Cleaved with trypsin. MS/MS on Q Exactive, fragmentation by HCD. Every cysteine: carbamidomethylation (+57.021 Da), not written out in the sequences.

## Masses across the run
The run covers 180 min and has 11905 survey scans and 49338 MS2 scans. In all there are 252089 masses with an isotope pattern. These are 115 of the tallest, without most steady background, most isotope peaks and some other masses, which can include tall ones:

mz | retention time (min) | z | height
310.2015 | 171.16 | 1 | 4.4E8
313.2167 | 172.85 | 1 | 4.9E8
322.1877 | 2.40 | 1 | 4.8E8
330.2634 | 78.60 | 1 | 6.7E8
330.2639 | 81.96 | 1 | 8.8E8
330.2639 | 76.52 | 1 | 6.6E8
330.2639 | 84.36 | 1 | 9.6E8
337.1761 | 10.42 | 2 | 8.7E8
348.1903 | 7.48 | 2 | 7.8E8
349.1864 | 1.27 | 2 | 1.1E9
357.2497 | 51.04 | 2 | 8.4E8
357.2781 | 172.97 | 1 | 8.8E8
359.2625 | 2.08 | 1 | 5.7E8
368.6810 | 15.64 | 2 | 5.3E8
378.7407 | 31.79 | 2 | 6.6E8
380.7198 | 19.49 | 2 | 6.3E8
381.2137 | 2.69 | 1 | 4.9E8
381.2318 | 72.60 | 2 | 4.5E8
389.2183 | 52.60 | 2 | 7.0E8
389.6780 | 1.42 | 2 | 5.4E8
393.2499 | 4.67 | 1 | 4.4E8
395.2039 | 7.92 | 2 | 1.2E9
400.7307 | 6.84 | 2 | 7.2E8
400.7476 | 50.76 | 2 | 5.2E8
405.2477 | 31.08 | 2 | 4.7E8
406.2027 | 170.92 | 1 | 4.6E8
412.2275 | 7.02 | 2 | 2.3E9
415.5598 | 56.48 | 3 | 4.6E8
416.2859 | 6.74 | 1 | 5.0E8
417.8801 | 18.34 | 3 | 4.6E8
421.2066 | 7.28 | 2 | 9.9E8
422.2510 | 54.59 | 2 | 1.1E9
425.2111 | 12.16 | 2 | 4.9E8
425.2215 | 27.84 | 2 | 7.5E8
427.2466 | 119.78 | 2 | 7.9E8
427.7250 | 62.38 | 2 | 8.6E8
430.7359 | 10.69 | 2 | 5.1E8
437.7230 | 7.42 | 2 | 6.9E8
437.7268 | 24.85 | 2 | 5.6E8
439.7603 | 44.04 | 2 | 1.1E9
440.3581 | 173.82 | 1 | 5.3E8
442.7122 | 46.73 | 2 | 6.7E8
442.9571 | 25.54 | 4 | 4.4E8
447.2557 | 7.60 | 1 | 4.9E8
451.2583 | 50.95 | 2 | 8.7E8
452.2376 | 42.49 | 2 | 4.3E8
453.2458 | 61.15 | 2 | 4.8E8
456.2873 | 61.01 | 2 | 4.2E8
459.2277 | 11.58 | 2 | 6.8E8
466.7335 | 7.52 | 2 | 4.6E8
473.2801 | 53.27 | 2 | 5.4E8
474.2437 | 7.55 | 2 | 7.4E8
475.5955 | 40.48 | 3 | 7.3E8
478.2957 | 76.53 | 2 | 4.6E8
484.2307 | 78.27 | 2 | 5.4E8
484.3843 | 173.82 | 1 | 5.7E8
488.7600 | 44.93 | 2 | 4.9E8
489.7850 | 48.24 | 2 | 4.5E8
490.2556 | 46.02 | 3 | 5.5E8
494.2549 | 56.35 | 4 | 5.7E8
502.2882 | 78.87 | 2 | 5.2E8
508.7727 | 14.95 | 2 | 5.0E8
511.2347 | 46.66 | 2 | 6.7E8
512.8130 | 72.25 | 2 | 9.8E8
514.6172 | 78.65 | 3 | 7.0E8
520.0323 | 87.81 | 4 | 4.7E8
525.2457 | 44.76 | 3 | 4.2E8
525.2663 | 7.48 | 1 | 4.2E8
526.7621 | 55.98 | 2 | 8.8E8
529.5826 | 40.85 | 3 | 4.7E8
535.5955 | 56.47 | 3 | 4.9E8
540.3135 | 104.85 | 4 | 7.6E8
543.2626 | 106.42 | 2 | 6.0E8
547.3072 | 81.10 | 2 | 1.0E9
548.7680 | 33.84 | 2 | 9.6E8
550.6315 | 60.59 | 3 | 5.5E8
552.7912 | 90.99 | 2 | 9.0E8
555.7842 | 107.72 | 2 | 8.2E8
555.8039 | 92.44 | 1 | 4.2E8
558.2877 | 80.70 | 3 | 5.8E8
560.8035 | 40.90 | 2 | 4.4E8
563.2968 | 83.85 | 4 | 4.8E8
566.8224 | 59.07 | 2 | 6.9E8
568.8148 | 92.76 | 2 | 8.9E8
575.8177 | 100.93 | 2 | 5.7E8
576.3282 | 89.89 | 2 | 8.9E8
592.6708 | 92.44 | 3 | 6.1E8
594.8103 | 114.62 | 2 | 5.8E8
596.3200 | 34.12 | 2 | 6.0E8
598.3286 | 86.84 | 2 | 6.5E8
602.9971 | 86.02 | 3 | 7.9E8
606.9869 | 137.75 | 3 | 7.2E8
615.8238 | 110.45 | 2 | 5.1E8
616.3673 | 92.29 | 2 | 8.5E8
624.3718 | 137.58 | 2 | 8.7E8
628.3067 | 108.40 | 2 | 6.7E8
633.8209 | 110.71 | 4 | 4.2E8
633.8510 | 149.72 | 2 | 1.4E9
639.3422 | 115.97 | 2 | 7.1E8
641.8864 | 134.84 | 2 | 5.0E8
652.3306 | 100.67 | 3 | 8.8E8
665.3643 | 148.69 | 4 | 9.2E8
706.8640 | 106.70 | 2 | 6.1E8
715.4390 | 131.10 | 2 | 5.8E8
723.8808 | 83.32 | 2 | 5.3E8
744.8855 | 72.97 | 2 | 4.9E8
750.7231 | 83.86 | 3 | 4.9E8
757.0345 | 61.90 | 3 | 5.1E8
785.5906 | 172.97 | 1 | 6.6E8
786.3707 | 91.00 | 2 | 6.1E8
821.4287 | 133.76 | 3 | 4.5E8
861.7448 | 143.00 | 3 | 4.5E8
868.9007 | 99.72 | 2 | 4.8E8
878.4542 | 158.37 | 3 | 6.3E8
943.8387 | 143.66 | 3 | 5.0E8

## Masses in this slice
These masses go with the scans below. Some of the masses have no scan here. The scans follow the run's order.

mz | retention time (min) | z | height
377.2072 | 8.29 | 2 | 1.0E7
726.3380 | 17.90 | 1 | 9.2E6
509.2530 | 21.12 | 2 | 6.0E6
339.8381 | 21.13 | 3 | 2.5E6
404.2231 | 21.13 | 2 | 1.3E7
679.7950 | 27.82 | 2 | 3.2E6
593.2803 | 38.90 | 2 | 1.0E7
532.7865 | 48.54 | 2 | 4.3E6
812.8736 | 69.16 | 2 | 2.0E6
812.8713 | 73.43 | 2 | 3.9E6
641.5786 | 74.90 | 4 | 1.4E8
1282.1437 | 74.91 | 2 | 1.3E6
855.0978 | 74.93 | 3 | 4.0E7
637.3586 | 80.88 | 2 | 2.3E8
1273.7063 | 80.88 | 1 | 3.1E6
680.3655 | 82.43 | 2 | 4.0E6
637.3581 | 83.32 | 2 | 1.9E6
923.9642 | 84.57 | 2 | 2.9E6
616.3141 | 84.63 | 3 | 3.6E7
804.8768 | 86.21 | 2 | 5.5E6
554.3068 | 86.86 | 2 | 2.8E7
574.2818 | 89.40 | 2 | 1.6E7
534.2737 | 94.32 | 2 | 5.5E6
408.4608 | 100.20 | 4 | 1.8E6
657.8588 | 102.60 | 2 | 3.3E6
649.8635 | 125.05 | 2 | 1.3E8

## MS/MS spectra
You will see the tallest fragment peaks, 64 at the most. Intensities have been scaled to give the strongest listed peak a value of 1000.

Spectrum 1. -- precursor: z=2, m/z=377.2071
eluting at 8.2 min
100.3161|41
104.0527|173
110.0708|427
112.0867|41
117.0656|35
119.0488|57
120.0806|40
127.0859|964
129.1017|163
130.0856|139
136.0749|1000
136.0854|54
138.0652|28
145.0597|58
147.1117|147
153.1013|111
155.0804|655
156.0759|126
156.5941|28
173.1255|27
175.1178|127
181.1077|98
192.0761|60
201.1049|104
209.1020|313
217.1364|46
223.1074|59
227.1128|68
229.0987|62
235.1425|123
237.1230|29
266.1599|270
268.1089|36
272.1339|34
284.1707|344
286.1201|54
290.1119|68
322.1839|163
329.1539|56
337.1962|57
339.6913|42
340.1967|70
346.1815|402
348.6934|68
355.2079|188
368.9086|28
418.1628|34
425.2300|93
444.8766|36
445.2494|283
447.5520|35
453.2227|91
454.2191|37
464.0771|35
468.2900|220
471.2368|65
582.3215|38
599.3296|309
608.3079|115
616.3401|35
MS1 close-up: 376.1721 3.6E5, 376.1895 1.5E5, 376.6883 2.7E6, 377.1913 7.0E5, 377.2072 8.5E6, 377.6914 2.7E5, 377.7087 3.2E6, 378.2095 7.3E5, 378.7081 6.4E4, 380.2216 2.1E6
Shortlist:
#1 GPMLAHK: 99%
Fragment annotation:
y1	147.1117
y2	284.1707
y3	355.2079
y4	468.2900
y5	599.3296
y6++	348.6934
b2	155.0804
b3	286.1201
y1-H2O	129.1017
y1-NH3	130.0856
y2-H2O	266.1599
y3-H2O	337.1962
b3-H2O	268.1089
a2	127.0859
int(AH-CO)	181.1077
int(PM-CO)	201.1049
int(AH)	209.1020
int(PM)	229.0987
int(LAH)	322.1839
int(MLAH)	453.2227
Imm-M	104.0527
Imm-H	110.0708

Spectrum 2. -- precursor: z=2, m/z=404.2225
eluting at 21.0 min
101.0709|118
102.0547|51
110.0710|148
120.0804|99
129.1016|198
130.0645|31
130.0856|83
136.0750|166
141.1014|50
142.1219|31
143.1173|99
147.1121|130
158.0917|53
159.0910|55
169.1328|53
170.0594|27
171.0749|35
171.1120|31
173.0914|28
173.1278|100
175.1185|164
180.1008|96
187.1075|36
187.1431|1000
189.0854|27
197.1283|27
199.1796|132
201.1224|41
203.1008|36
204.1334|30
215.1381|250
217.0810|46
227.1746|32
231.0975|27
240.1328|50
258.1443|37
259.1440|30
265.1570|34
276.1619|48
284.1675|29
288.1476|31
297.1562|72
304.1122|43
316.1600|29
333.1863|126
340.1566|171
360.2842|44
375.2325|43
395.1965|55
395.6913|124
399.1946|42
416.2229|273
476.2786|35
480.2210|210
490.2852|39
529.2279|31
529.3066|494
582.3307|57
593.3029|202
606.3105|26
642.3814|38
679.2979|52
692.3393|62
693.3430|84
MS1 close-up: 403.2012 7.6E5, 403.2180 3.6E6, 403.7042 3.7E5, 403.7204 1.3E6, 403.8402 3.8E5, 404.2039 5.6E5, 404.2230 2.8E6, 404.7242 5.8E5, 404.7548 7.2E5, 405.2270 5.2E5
Shortlist:
#1 TLIM(ox)SAR: 65%
Fragment annotation:
y1	175.1185
y3	333.1863
y4	480.2210
y5	593.3029
y5++	297.1562
b2	215.1381
y1-NH3	158.0917
y3-NH3	316.1600
y4-CH4SO	416.2229
y5-CH4SO	529.3066
y5-CH4SO++	265.1570
y5-H2O++	288.1476
b2-H2O	197.1283
a2	187.1431

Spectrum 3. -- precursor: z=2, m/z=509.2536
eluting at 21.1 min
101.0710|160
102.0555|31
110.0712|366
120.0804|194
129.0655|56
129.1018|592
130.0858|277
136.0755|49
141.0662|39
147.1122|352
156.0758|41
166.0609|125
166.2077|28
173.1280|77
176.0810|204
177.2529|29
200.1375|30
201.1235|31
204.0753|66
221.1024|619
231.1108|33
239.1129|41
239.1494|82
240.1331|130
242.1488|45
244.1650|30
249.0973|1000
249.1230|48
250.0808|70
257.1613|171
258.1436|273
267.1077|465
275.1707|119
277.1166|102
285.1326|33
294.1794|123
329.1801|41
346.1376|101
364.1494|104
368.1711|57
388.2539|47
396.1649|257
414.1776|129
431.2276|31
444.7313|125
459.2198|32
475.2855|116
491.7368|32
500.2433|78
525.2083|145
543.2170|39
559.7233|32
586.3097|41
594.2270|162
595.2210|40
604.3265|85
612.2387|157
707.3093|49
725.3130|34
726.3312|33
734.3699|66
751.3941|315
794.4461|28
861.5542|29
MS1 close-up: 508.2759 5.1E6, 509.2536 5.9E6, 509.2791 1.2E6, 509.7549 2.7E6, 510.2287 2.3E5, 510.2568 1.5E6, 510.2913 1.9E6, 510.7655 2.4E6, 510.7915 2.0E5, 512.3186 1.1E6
Shortlist:
#1 EHFESLQK: 99%
Fragment annotation:
y1	147.1122
y2	275.1707
y3	388.2539
y4	475.2855
y5	604.3265
y6	751.3941
y7++	444.7313
b2	267.1077
b3	414.1776
b4	543.2170
y1-H2O	129.1018
y1-NH3	130.0858
y2-H2O	257.1613
y2-NH3	258.1436
y6-NH3	734.3699
b2-H2O	249.0973
b3-H2O	396.1649
b4-H2O	525.2083
b5-H2O	612.2387
a1	102.0555
a2	239.1129
precursor-H2O++	500.2433
int(SL-CO)	173.1280
int(SL)	201.1235
int(LQ)	242.1488
int(FE-CO)	249.1230
int(FE)	277.1166
int(HF)	285.1326
int(SLQ)	329.1801
int(FES-H2O)	346.1376
int(FES)	364.1494
Imm-Q	101.0710
Imm-H	110.0712
Imm-F	120.0804

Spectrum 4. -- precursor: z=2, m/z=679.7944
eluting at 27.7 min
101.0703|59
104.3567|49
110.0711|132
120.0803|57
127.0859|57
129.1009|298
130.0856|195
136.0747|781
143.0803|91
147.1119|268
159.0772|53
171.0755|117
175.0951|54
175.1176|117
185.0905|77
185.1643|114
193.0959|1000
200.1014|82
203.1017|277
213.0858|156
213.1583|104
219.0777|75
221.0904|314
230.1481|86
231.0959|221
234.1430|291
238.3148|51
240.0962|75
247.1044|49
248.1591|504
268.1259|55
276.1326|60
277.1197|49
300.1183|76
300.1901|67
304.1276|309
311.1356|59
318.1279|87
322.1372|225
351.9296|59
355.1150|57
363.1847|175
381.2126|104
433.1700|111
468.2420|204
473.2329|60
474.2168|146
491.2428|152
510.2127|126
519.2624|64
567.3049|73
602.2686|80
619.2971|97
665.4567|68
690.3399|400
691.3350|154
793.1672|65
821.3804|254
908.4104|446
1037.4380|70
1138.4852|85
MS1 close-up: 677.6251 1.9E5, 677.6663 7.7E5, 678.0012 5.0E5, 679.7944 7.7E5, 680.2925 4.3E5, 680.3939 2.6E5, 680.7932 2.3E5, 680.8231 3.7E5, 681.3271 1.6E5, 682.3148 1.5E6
Shortlist:
#1 GYTESMAQQDTK: 99%
Fragment annotation:
y1	147.1119
y2	248.1591
y3	363.1847
y4	491.2428
y5	619.2971
y6	690.3399
y7	821.3804
y8	908.4104
y9	1037.4380
y10	1138.4852
b2	221.0904
b3	322.1372
y1-H2O	129.1009
y1-NH3	130.0856
y2-H2O	230.1481
y4-H2O	473.2329
y4-NH3	474.2168
y5-NH3	602.2686
b3-H2O	304.1276
b4-H2O	433.1700
a2	193.0959
int(AQ)	200.1014
int(TE-CO)	203.1017
int(TE-H2O)	213.0858
int(SM)	219.0777
int(TE)	231.0959
int(TES-H2O)	300.1183
int(TES)	318.1279
Imm-Q	101.0703
Imm-Y	136.0747

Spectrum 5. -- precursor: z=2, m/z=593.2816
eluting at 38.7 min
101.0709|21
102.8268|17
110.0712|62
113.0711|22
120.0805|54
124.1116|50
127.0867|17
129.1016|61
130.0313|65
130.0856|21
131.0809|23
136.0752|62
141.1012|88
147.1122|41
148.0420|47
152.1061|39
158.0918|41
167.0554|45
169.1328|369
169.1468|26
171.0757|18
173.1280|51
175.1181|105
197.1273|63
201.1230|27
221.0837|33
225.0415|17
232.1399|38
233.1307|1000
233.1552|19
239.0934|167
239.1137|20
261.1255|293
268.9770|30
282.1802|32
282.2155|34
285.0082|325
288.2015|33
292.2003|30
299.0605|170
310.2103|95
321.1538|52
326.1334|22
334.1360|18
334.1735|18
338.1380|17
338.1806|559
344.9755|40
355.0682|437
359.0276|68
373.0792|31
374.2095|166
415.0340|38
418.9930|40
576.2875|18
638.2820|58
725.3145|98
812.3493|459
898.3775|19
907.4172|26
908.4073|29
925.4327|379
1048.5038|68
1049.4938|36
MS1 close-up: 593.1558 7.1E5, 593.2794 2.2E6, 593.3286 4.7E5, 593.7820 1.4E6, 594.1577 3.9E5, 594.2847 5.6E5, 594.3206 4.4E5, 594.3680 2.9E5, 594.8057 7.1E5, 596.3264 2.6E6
Shortlist:
#1 M(ox)IISSANDYR: 99%
Fragment annotation:
y1	175.1181
y2	338.1806
y5	638.2820
y6	725.3145
y7	812.3493
y8	925.4327
b2	261.1255
b3	374.2095
y1-NH3	158.0918
y2-NH3	321.1538
y8-H2O	907.4172
y8-NH3	908.4073
b2-CH4SO	197.1273
b3-CH4SO	310.2103
a2	233.1307
int(IS-CO)	173.1280
int(IS)	201.1230
Imm-Y	136.0752

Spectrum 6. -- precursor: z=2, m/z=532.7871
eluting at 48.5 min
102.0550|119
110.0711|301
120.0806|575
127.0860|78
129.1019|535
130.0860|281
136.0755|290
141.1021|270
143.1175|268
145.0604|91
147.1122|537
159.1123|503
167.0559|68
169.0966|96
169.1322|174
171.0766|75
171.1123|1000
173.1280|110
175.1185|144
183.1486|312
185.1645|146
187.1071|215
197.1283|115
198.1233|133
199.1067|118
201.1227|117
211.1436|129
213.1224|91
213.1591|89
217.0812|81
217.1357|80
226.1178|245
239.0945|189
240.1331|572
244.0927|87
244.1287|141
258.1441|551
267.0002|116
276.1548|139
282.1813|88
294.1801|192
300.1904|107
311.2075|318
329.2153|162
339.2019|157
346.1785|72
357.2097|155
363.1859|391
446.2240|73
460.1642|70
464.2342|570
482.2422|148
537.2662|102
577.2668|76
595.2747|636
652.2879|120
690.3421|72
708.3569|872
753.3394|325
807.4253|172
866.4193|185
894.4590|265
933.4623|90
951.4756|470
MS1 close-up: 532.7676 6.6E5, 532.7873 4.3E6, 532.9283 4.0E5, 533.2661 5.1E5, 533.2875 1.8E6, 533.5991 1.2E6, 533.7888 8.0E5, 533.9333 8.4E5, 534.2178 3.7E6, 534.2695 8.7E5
Shortlist:
#1 LGSVLMTSEK: 99%
Fragment annotation:
y1	147.1122
y2	276.1548
y3	363.1859
y4	464.2342
y5	595.2747
y6	708.3569
y7	807.4253
y8	894.4590
y9	951.4756
b2	171.1123
b3	258.1441
b4	357.2097
y1-H2O	129.1019
y1-NH3	130.0860
y4-H2O	446.2240
y5-H2O	577.2668
y6-H2O	690.3421
y9-H2O	933.4623
b3-H2O	240.1331
b4-H2O	339.2019
a2	143.1175
a4	329.2153
int(GS)	145.0604
int(SV-CO)	159.1123
int(SV-H2O)	169.0966
int(VL-CO)	185.1645
int(SV)	187.1071
int(VL)	213.1591
int(SE)	217.0812
int(GSV-H2O)	226.1178
int(GSV)	244.1287
int(SVL-H2O)	282.1813
int(SVL)	300.1904
int(LMT)	346.1785
Imm-E	102.0550

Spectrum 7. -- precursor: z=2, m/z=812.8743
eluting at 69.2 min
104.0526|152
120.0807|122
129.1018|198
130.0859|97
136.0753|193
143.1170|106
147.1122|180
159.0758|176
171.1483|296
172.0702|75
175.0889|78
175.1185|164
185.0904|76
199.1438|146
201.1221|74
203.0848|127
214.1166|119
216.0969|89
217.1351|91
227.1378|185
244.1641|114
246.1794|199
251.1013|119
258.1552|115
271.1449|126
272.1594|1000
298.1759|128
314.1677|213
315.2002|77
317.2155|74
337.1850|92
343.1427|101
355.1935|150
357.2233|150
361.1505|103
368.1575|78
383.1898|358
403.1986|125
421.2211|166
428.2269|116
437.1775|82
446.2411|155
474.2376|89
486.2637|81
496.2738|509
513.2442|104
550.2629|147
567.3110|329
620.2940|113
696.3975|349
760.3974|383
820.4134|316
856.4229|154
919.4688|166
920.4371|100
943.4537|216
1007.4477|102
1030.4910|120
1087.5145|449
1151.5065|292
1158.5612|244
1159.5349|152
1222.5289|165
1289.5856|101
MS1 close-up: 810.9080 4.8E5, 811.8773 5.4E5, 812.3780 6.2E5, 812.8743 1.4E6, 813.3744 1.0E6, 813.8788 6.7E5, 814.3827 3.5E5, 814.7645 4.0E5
Shortlist:
#1 TGIMAGSSCPIEVM(ox)R: 99%
Fragment annotation:
y1	175.1185
y3	421.2211
y4	550.2629
y6	760.3974
y7	920.4371
y8	1007.4477
y10	1151.5065
b2	159.0758
b3	272.1594
b4	403.1986
b5	474.2376
y2-CH4SO	258.1552
y3-CH4SO	357.2233
y4-CH4SO	486.2637
y6-CH4SO	696.3975
y9-CH4SO	1030.4910
y10-CH4SO	1087.5145
y12-CH4SO	1289.5856
b6-H2O	513.2442
a3	244.1641
a5	446.2411
int(AGS)	216.0969
Imm-M	104.0526

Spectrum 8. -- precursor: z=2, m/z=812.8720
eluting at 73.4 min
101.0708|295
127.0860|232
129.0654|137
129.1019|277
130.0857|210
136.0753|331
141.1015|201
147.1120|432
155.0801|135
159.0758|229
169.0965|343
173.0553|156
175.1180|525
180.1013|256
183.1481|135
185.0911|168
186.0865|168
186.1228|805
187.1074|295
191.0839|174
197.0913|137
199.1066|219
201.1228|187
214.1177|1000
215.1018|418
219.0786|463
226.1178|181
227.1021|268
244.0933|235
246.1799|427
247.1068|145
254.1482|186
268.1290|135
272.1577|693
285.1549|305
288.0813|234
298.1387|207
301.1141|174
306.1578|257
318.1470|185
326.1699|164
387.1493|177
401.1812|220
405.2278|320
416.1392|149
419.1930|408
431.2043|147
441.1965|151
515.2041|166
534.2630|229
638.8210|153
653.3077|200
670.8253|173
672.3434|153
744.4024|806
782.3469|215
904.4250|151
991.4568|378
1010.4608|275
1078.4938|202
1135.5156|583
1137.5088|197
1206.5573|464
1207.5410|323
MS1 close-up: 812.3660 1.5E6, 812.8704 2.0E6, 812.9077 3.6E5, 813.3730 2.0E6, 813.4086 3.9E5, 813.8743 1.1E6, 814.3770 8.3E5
Same precursor as scan 7, but 4 min later. A modification may sit on another residue here, which would move the fragments between the two sites. The peaks in common include scan 7's b2, b3 and y1.
Shortlist:
#1 TGIM(ox)AGSSCPIEVMR: 99%
Fragment annotation:
y1	175.1180
y2	306.1578
y3	405.2278
y4	534.2630
y6	744.4024
y7	904.4250
y8	991.4568
y9	1078.4938
y10	1135.5156
y11	1206.5573
b2	159.0758
b3	272.1577
b4	419.1930
b3-H2O	254.1482
b4-H2O	401.1812
int(GIM(ox))	318.1470

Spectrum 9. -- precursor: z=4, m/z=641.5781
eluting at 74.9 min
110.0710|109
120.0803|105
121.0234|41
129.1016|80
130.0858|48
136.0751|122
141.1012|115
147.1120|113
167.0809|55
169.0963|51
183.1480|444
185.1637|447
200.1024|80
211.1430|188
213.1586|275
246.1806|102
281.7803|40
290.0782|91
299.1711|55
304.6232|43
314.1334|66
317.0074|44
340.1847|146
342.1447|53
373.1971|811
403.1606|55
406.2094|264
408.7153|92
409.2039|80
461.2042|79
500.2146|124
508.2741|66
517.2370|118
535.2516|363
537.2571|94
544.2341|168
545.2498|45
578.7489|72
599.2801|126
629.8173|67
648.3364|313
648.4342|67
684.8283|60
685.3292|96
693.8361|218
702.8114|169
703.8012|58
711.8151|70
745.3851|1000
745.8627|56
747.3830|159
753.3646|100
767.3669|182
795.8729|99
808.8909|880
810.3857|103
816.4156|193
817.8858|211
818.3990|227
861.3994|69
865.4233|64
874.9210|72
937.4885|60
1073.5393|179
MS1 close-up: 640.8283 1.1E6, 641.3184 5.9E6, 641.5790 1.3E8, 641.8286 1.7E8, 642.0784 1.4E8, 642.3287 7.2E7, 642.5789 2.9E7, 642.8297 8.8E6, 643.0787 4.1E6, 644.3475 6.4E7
Shortlist:
#1 IVAQATHSQHPSEFTIAPIECVK: 99%
Fragment annotation:
y1	147.1120
y2	246.1806
y3	406.2094
y4	535.2516
y5	648.3364
y6	745.3851
y6++	373.1971
y7	816.4156
y7++	408.7153
b2	213.1586
b10	1073.5393
b13++	693.8361
b14++	767.3669
b15++	817.8858
y1-H2O	129.1016
y1-NH3	130.0858
y4-H2O	517.2370
b13-H2O++	684.8283
b13-NH3++	685.3292
b15-H2O++	808.8909
b16-H2O++	865.4233
a2	185.1637
int(AP-CO)	141.1012
int(AP)	169.0963
int(PI-CO)	183.1480
int(AQ)	200.1024
int(PI)	211.1430
int(EC)	290.0782
int(VAQ)	299.1711
int(PSE)	314.1334
int(PIE)	340.1847
int(IEC)	403.1606
int(PIEC)	500.2146
int(PIECV)	599.2801
Imm-H	110.0710
Imm-F	120.0803

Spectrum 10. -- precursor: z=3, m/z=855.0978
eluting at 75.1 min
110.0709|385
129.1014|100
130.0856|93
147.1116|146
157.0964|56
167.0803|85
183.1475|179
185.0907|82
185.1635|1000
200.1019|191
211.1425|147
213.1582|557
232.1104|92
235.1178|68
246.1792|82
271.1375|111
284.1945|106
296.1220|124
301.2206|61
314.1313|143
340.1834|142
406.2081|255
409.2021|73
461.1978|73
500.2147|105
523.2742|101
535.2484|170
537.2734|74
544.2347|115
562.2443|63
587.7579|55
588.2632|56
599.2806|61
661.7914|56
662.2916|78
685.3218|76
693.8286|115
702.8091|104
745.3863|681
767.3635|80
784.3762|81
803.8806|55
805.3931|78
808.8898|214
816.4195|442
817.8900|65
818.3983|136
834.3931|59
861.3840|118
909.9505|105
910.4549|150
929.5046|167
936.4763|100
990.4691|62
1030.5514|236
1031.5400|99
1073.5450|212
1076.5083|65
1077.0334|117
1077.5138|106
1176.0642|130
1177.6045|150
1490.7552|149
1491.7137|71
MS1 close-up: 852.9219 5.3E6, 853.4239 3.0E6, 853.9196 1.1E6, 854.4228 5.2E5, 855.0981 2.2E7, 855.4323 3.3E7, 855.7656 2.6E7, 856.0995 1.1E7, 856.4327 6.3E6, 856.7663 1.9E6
The same neutral mass as scan 9, in a different charge state and at about the same time. Recurring here: that scan's b14++, b15++, y1, y2, y3, y4, y6 and y7.
Shortlist:
#1 IVAQATHSQHPSEFTIAPIECVK: 99%
Fragment annotation:
y1	147.1116
y2	246.1792
y3	406.2081
y4	535.2484
y6	745.3863
y7	816.4195
y8	929.5046
y9	1030.5514
y10	1177.6045
y13	1490.7552
y17++	990.4691
y19++	1076.5083
y21++	1176.0642
y21+++	784.3762
b2	213.1582
b3	284.1945
b9	936.4763
b10	1073.5450
b10++	537.2734
b13++	693.8286
b14++	767.3635
b15++	817.8900
b17++	909.9505
y1-H2O	129.1014
y1-NH3	130.0856
y14-H2O++	805.3931
b13-NH3++	685.3218
b15-H2O++	808.8898
a2	185.1635
int(PS-CO)	157.0964
int(PS-H2O)	167.0803
int(PI-CO)	183.1475
int(PS)	185.0907
int(AQ)	200.1019
int(PI)	211.1425
int(HP)	235.1178
int(AQA)	271.1375
int(PSE-H2O)	296.1220
int(PSE)	314.1313
int(PIE)	340.1834
int(PSEF)	461.1978
int(PIEC)	500.2147
int(PSEFT)	562.2443
int(PIECV)	599.2806
Imm-H	110.0709
b17++ iso1	910.4549

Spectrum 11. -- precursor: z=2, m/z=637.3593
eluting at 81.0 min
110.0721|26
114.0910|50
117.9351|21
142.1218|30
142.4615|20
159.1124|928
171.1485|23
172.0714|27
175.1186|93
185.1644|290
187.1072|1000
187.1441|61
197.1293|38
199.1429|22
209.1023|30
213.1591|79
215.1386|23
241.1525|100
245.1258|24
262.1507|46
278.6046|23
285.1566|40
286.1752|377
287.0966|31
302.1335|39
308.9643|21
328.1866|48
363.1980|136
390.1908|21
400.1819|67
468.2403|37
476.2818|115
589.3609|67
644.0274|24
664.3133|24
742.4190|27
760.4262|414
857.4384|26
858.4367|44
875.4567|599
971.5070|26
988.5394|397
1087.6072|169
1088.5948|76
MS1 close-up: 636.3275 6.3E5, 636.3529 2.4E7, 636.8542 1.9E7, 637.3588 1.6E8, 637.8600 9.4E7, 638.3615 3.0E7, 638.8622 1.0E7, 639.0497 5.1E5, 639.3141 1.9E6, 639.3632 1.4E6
Shortlist:
#1 SVVIDGNLITSR: 99%
Fragment annotation:
y1	175.1186
y2	262.1507
y3	363.1980
y4	476.2818
y5	589.3609
y7	760.4262
y8	875.4567
y9	988.5394
y10	1087.6072
b2	187.1072
b3	286.1752
y2-NH3	245.1258
y7-H2O	742.4190
y8-H2O	857.4384
y8-NH3	858.4367
y9-NH3	971.5070
a2	159.1124
int(VV-CO)	171.1485
int(GN)	172.0714
int(VI-CO)	185.1644
int(IT-CO)	187.1441
int(IT-H2O)	197.1293
int(VV)	199.1429
int(VI)	213.1591
int(IT)	215.1386
int(GNL)	285.1566
int(DGN)	287.0966
int(VID)	328.1866
int(IDGN)	400.1819

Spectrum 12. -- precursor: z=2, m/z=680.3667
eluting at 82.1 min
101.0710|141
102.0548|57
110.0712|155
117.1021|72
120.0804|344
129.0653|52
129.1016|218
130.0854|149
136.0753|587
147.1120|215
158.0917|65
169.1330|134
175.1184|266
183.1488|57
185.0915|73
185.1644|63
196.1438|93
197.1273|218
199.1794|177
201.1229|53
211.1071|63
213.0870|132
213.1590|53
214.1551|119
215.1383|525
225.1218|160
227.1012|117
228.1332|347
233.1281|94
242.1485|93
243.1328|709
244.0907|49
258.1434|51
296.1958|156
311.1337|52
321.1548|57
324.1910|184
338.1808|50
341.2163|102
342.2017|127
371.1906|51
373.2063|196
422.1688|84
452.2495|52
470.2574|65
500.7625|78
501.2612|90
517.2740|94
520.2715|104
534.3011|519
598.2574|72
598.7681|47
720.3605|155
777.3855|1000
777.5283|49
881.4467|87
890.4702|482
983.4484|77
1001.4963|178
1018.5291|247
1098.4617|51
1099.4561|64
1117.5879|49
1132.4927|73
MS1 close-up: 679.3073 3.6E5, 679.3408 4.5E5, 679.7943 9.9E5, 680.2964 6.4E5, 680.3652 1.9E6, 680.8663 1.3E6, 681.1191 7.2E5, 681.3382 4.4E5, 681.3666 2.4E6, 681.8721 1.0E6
Shortlist:
#1 ELVQLGGEPVYR: 99%
Fragment annotation:
y1	175.1184
y2	338.1808
y4	534.3011
y6	720.3605
y7	777.3855
y8	890.4702
y9	1018.5291
y10	1117.5879
b2	243.1328
b3	342.2017
b4	470.2574
y1-NH3	158.0917
y2-NH3	321.1548
y4-NH3	517.2740
y9-NH3	1001.4963
y9-H2O++	500.7625
b2-H2O	225.1218
b3-H2O	324.1910
b4-H2O	452.2495
a1	102.0548
a2	215.1383
int(PV-CO)	169.1330
int(LV-CO)	185.1644
int(PV)	197.1273
int(LV)	213.1590
int(QL-CO)	214.1551
int(EP)	227.1012
int(VQ)	228.1332
int(QL)	242.1485
int(GGE)	244.0907
int(LVQ)	341.2163
Imm-Q	101.0710
Imm-Y	136.0753
y9-H2O++ iso1	501.2612

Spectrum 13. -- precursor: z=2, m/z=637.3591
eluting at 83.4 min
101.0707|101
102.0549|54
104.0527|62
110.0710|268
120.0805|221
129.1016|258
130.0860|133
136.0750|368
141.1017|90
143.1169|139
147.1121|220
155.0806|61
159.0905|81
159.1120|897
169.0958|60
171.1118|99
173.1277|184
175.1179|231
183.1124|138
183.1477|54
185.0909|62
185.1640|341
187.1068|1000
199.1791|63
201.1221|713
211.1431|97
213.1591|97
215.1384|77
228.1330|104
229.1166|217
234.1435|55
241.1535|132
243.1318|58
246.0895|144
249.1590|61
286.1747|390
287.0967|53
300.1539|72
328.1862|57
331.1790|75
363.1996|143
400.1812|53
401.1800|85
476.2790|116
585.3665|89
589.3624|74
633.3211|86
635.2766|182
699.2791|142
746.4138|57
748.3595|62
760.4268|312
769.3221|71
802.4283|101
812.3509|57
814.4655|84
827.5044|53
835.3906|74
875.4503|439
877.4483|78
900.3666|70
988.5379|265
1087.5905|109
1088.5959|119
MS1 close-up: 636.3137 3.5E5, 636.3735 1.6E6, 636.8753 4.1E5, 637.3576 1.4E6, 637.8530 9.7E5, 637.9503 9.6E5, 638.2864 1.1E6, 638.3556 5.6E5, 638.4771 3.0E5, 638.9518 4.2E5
Same precursor as scan 11, but 2 min later. Shared peaks include scan 11's b3, y1, y3, y4, y5, y7, y8 and y9.
Shortlist:
#1 SVVIDGNLITSR: 99%
Fragment annotation:
y1	175.1179
y3	363.1996
y4	476.2790
y5	589.3624
y7	760.4268
y8	875.4503
y9	988.5379
b2	187.1068
b3	286.1747
b2-H2O	169.0958
a2	159.1120
int(DGN)	287.0967
int(VID)	328.1862
int(IDGN)	400.1812

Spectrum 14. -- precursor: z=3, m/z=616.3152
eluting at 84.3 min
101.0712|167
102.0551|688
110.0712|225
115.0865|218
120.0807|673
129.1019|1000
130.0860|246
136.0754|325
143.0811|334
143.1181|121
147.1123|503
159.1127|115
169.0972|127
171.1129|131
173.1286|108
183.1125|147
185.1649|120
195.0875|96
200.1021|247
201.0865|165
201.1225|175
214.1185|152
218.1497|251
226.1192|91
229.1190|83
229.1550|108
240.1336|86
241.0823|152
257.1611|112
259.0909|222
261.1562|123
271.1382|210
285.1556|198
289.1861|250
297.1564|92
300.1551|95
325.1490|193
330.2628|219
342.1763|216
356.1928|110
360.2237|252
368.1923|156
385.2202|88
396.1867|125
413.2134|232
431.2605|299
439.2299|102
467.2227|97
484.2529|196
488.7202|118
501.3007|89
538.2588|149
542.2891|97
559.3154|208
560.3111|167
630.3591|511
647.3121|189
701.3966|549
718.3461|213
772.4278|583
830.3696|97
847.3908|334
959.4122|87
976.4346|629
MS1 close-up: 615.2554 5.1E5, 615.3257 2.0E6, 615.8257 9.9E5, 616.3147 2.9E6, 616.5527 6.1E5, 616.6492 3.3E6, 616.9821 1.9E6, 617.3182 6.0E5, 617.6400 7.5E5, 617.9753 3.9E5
Shortlist:
#1 KQENFAEEVAAAQAAAAK: 99%
Fragment annotation:
y1	147.1123
y2	218.1497
y3	289.1861
y4	360.2237
y5	431.2605
y6	559.3154
y7	630.3591
y8	701.3966
y9	772.4278
b2	257.1611
b5	647.3121
b6	718.3461
b7	847.3908
b8	976.4346
b8++	488.7202
b9++	538.2588
y1-H2O	129.1019
y1-NH3	130.0860
y2-NH3	201.1225
y6-NH3	542.2891
b2-NH3	240.1336
b2-H2O++	120.0807
b3-H2O	368.1923
b7-NH3	830.3696
b8-NH3	959.4122
int(AA-CO)	115.0865
int(AA)	143.0811
int(VA-CO)	143.1181
int(VA)	171.1129
int(AQ)	200.1021
int(AE)	201.0865
int(AAA)	214.1185
int(EV)	229.1190
int(EE-H2O)	241.0823
int(EE)	259.0909
int(AAQ)	271.1382
int(AAAA)	285.1556
int(EVA)	300.1551
int(AAAQ)	342.1763
Imm-Q	101.0712
Imm-E	102.0551

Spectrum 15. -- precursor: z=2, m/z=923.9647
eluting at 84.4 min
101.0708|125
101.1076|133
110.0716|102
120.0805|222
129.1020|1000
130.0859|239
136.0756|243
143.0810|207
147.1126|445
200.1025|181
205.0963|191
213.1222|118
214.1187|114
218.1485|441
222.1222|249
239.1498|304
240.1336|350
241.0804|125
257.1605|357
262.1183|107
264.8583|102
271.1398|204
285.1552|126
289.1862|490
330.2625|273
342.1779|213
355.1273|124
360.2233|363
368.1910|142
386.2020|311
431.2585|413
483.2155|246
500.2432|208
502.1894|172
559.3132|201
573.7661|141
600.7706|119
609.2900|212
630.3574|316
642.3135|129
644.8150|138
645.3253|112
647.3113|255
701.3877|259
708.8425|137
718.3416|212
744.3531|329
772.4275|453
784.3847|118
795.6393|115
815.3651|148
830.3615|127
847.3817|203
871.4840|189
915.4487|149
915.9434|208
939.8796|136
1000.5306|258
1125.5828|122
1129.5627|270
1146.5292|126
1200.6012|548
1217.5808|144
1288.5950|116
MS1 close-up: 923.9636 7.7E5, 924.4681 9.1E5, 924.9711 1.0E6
Same neutral mass as scan 14, at another charge and at about the same time. The peaks in common include that scan's y2, y3, y4, y5, y6, y7, y8 and y9.
Shortlist:
#1 KQENFAEEVAAAQAAAAK: 99%
Fragment annotation:
y1	147.1126
y2	218.1485
y3	289.1862
y4	360.2233
y5	431.2585
y6	559.3132
y7	630.3574
y8	701.3877
y9	772.4275
y10	871.4840
y11	1000.5306
y12	1129.5627
y13	1200.6012
b2	257.1605
b3	386.2020
b4	500.2432
b5	647.3113
b6	718.3416
b7	847.3817
b10	1146.5292
b10++	573.7661
b11	1217.5808
b11++	609.2900
b12	1288.5950
b12++	644.8150
b13++	708.8425
b14++	744.3531
y1-H2O	129.1020
y1-NH3	130.0859
b2-H2O	239.1498
b2-NH3	240.1336
b3-H2O	368.1910
b4-NH3	483.2155
b7-NH3	830.3615
b11-NH3++	600.7706
a1	101.1076
precursor-NH3++	915.4487
int(AA)	143.0810
int(AQ)	200.1025
int(AAA)	214.1187
int(NF)	262.1183
int(AAQ)	271.1398
int(AAAA)	285.1552
int(AAAQ)	342.1779
Imm-Q	101.0708
Imm-F	120.0805
precursor-NH3++ iso1	915.9434

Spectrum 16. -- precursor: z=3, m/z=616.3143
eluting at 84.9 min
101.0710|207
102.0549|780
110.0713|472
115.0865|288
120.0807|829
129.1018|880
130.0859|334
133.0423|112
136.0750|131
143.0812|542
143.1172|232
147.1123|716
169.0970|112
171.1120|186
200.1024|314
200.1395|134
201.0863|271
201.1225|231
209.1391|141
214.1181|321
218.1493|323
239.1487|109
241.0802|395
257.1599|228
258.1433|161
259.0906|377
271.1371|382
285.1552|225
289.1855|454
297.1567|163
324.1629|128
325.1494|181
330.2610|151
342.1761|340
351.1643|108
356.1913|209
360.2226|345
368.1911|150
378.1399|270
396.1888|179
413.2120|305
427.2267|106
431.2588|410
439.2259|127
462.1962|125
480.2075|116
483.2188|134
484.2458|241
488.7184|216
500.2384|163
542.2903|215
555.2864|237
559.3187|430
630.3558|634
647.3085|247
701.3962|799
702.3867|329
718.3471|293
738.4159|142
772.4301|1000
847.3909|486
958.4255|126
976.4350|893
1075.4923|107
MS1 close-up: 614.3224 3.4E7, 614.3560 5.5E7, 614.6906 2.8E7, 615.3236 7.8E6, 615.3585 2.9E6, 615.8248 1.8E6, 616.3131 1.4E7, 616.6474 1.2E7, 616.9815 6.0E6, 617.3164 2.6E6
The same precursor as scan 14. Recurring here: that scan's y2, y3, y4, y5, y6, y7, y8 and y9.
Shortlist:
#1 KQENFAEEVAAAQAAAAK: 99%
Fragment annotation:
y1	147.1123
y2	218.1493
y3	289.1855
y4	360.2226
y5	431.2588
y6	559.3187
y7	630.3558
y8	701.3962
y9	772.4301
b2	257.1599
b4	500.2384
b5	647.3085
b5++	324.1629
b6	718.3471
b7	847.3909
b8	976.4350
b8++	488.7184
b9	1075.4923
y1-H2O	129.1018
y1-NH3	130.0859
y2-H2O	200.1395
y2-NH3	201.1225
y6-NH3	542.2903
b2-H2O	239.1487
b2-H2O++	120.0807
b3-H2O	368.1911
b4-NH3	483.2188
b6-NH3++	351.1643
b8-H2O	958.4255
b8-NH3++	480.2075
int(AA-CO)	115.0865
int(AA)	143.0812
int(VA-CO)	143.1172
int(VA)	171.1120
int(AQ)	200.1024
int(AE)	201.0863
int(AAA)	214.1181
int(EE-H2O)	241.0802
int(EE)	259.0906
int(AAQ)	271.1371
int(AAAA)	285.1552
int(AAAQ)	342.1761
int(ENFA)	462.1962
Imm-Q	101.0710
Imm-E	102.0549

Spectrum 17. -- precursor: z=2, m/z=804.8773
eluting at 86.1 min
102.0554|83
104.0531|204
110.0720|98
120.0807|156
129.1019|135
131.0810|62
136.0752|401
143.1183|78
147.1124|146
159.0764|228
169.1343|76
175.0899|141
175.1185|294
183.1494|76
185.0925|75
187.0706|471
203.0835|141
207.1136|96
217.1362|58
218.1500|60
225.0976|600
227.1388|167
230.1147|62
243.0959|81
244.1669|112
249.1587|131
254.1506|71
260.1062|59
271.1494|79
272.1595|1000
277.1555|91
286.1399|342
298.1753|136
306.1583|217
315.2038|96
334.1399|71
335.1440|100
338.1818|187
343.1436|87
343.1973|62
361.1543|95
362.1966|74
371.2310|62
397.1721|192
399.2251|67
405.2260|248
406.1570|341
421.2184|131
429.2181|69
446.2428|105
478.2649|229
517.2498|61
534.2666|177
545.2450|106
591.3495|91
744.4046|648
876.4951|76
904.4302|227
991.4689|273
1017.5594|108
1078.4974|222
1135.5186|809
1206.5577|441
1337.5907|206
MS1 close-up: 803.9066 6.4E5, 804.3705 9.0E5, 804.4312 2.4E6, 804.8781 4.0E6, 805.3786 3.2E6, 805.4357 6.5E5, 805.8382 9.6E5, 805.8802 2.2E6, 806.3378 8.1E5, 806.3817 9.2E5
Compared with scan 8, this peptide measures about 15.99 Da lighter. Recurring here: scan 8's y3, y4, y6, y7, y8, y9, y10 and y11.
Shortlist:
#1 TGIMAGSSCPIEVMR: 99%
Fragment annotation:
y1	175.1185
y2	306.1583
y3	405.2260
y4	534.2666
y6	744.4046
y7	904.4302
y8	991.4689
y9	1078.4974
y10	1135.5186
y11	1206.5577
y12	1337.5907
b2	159.0764
b3	272.1595
b3-H2O	254.1506
a2	131.0810
a3	244.1669
int(MA-CO)	175.0899
int(MA)	203.0835
int(MAG)	260.1062
Imm-E	102.0554
Imm-M	104.0531

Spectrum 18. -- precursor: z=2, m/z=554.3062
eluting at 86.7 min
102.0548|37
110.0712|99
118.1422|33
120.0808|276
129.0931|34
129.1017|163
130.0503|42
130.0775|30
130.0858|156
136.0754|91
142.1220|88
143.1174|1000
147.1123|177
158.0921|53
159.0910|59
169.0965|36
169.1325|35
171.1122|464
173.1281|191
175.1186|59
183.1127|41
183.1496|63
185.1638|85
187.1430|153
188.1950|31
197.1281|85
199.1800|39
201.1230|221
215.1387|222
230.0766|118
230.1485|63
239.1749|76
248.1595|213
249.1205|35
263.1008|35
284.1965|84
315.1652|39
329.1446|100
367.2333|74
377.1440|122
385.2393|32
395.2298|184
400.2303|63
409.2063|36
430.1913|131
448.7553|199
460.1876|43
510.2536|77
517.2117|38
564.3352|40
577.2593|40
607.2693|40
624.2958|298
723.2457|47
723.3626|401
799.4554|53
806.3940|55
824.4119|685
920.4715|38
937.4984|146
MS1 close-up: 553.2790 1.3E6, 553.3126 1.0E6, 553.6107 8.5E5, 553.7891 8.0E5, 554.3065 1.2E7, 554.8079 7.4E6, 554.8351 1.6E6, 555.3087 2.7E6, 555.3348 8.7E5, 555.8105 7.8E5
Shortlist:
#1 GLITVNDFTK: 99%
Fragment annotation:
y1	147.1123
y2	248.1595
y3	395.2298
y4	510.2536
y5	624.2958
y6	723.3626
y7	824.4119
y8	937.4984
b2	171.1122
b3	284.1965
b4	385.2393
y1-H2O	129.1017
y1-NH3	130.0858
y2-H2O	230.1485
y5-NH3	607.2693
y7-H2O	806.3940
y8-NH3	920.4715
b4-H2O	367.2333
a2	143.1174
int(TV-CO)	173.1281
int(TV-H2O)	183.1127
int(IT-CO)	187.1430
int(IT-H2O)	197.1281
int(TV)	201.1230
int(IT)	215.1387
int(ND)	230.0766
int(FT)	249.1205
int(DF)	263.1008
int(TVN)	315.1652
int(VND)	329.1446
int(NDF)	377.1440
int(TVND)	430.1913
Imm-F	120.0808

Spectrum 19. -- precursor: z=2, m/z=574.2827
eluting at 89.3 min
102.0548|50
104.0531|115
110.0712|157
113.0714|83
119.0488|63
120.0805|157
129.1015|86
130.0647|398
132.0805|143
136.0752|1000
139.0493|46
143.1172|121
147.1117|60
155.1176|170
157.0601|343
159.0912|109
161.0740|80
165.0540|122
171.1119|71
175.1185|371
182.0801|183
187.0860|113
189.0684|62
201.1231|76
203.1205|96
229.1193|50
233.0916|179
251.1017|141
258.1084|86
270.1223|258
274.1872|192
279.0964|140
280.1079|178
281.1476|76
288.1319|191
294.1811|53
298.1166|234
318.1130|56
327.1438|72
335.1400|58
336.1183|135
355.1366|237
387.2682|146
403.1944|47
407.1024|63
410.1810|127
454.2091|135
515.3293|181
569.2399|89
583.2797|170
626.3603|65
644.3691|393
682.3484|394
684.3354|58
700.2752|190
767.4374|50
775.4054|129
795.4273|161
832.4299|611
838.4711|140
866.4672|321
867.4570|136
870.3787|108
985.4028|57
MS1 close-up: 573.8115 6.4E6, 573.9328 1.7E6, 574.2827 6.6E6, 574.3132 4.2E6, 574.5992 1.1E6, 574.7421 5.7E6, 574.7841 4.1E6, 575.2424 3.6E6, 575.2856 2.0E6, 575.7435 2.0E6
Shortlist:
#1 EWGMEQIVR: 99%
Fragment annotation:
y1	175.1185
y2	274.1872
y3	387.2682
y4	515.3293
y5	644.3691
y6	775.4054
y7	832.4299
y5-H2O	626.3603
b2-H2O	298.1166
b3-H2O	355.1366
a1	102.0548
a2	288.1319
Imm-M	104.0531
Imm-W	159.0912

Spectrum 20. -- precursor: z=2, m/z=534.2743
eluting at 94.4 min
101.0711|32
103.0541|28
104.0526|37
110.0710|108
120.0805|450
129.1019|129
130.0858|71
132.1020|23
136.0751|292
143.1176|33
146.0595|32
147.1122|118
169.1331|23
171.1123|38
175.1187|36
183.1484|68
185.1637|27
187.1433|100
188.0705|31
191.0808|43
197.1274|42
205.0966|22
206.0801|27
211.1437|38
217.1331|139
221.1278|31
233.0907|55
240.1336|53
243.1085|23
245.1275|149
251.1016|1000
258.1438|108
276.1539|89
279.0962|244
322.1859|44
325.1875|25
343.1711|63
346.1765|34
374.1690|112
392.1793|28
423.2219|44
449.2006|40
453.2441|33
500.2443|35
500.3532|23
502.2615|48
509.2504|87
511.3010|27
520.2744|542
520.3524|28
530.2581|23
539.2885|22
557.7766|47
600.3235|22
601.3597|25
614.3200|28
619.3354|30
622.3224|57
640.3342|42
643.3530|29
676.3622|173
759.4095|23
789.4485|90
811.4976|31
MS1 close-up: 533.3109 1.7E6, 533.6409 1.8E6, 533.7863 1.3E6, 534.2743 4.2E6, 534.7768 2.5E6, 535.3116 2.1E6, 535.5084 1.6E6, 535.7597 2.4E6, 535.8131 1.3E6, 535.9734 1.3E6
Shortlist:
#1 DYLGVPFEK: 99%
Fragment annotation:
y1	147.1122
y2	276.1539
y3	423.2219
y4	520.2744
y6	676.3622
y7	789.4485
b2	279.0962
b3	392.1793
b4	449.2006
y1-H2O	129.1019
y1-NH3	130.0858
y2-H2O	258.1438
y4-H2O	502.2615
b3-H2O	374.1690
b5-H2O	530.2581
a2	251.1016
int(LG-CO)	143.1176
int(VP-CO)	169.1331
int(LG)	171.1123
int(VP)	197.1274
int(PF-CO)	217.1331
int(PF)	245.1275
Imm-F	120.0805
Imm-Y	136.0751

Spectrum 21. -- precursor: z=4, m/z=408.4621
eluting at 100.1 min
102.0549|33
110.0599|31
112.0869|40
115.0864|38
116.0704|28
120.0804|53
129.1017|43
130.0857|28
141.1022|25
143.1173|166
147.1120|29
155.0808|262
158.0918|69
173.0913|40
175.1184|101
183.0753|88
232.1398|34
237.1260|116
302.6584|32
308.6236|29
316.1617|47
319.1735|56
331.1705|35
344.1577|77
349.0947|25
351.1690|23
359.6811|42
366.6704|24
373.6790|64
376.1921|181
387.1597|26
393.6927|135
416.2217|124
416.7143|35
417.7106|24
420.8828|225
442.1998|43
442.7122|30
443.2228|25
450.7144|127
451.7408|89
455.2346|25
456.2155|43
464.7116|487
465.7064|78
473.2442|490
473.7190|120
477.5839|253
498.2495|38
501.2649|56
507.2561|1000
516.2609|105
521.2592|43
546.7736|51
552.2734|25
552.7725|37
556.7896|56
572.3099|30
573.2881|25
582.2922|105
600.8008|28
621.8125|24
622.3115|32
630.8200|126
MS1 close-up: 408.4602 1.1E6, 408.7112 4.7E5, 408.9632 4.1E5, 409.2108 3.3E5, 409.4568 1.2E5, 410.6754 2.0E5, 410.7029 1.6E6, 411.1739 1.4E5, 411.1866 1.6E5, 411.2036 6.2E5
Shortlist: no reliable match

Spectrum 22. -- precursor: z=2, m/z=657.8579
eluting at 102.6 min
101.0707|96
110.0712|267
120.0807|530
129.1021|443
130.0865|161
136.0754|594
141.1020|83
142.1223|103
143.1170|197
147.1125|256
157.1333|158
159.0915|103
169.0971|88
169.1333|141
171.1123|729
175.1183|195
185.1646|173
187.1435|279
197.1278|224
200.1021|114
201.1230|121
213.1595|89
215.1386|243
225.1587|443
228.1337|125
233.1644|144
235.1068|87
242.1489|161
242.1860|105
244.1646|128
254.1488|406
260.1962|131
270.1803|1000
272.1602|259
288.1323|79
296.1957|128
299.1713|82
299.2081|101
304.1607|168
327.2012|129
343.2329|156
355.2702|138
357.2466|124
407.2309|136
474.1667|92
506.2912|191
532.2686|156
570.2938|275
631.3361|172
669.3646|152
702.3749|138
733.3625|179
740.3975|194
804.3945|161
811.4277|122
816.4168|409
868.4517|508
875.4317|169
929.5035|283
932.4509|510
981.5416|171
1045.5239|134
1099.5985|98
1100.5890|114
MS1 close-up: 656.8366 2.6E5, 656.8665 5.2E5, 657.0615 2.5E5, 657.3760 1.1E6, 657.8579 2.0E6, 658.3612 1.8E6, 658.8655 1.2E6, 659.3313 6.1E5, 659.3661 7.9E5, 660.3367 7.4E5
Shortlist:
#1 LGVLGAAYYM(ox)LK: 99%
Fragment annotation:
y1	147.1125
y2	260.1962
y3	407.2309
y4	570.2938
y5	733.3625
y6	804.3945
y7	875.4317
y8	932.4509
b2	171.1123
b3	270.1803
y1-H2O	129.1021
y1-NH3	130.0865
y3-CH4SO	343.2329
y6-CH4SO	740.3975
y7-CH4SO	811.4277
y8-CH4SO	868.4517
y9-CH4SO	981.5416
a2	143.1170
a3	242.1860
int(GAA)	200.1021
int(LGA)	242.1489
int(GVLG)	327.2012
int(YYM(ox))	474.1667
Imm-Y	136.0754

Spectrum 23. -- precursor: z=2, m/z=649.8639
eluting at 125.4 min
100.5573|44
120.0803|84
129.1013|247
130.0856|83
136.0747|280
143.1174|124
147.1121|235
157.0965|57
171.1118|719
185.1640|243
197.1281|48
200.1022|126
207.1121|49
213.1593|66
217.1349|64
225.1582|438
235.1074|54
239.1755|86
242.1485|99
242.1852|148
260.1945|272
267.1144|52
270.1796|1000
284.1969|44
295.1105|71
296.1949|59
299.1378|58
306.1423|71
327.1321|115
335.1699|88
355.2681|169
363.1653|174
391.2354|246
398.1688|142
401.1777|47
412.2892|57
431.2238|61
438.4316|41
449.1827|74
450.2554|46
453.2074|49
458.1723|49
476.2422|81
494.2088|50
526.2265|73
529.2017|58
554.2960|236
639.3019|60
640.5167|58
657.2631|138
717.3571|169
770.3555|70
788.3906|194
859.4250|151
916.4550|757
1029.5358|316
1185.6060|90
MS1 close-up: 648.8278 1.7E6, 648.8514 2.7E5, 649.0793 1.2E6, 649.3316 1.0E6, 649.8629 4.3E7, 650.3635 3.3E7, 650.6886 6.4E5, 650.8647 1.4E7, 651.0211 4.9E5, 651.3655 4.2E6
Compared with scan 22, this peptide measures about 15.99 Da lighter. The peaks in common include scan 22's b2, b3, y1 and y2. Moved by the same mass: scan 22's y3 to 391.2354, y4 to 554.2960, y6 to 788.3906, y7 to 859.4250, y8 to 916.4550.
Shortlist:
#1 LGVLGAAYYMLK: 99%
Fragment annotation:
y1	147.1121
y2	260.1945
y3	391.2354
y4	554.2960
y5	717.3571
y6	788.3906
y7	859.4250
y8	916.4550
y9	1029.5358
b2	171.1118
b3	270.1796
y1-H2O	129.1013
y1-NH3	130.0856
a2	143.1174
a3	242.1852
int(GV)	157.0965
int(VL-CO)	185.1640
int(GAA)	200.1022
int(AY-CO)	207.1121
int(VL)	213.1593
int(AY)	235.1074
int(LGA)	242.1485
int(YM-CO)	267.1144
int(YM)	295.1105
int(YY-CO)	299.1378
int(AAY)	306.1423
int(YY)	327.1321
int(GAAY)	363.1653
int(AYY)	398.1688
int(YYM)	458.1723
Imm-Y	136.0747

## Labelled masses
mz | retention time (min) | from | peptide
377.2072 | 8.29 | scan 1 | GPMLAHK
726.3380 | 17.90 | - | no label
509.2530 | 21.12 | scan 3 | EHFESLQK
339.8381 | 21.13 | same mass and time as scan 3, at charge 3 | EHFESLQK
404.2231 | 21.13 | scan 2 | TLIM(ox)SAR (uncertain)
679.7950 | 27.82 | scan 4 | GYTESMAQQDTK
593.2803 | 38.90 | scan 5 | M(ox)IISSANDYR
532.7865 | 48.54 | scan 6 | LGSVLMTSEK
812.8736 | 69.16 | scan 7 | TGIMAGSSCPIEVM(ox)R
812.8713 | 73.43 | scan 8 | TGIM(ox)AGSSCPIEVMR
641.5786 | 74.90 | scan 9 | IVAQATHSQHPSEFTIAPIECVK
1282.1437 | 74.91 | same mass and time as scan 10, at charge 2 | IVAQATHSQHPSEFTIAPIECVK
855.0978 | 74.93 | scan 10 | IVAQATHSQHPSEFTIAPIECVK
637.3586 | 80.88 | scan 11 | SVVIDGNLITSR
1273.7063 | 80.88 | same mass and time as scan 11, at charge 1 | SVVIDGNLITSR
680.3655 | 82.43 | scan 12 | ELVQLGGEPVYR
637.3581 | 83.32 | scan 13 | SVVIDGNLITSR
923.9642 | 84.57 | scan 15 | KQENFAEEVAAAQAAAAK
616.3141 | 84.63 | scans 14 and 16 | KQENFAEEVAAAQAAAAK
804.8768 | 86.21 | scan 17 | TGIMAGSSCPIEVMR
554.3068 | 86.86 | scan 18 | GLITVNDFTK
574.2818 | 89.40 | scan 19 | EWGMEQIVR
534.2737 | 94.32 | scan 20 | DYLGVPFEK
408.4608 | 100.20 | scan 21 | no label
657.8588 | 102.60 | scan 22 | LGVLGAAYYM(ox)LK
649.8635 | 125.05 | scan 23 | LGVLGAAYYMLK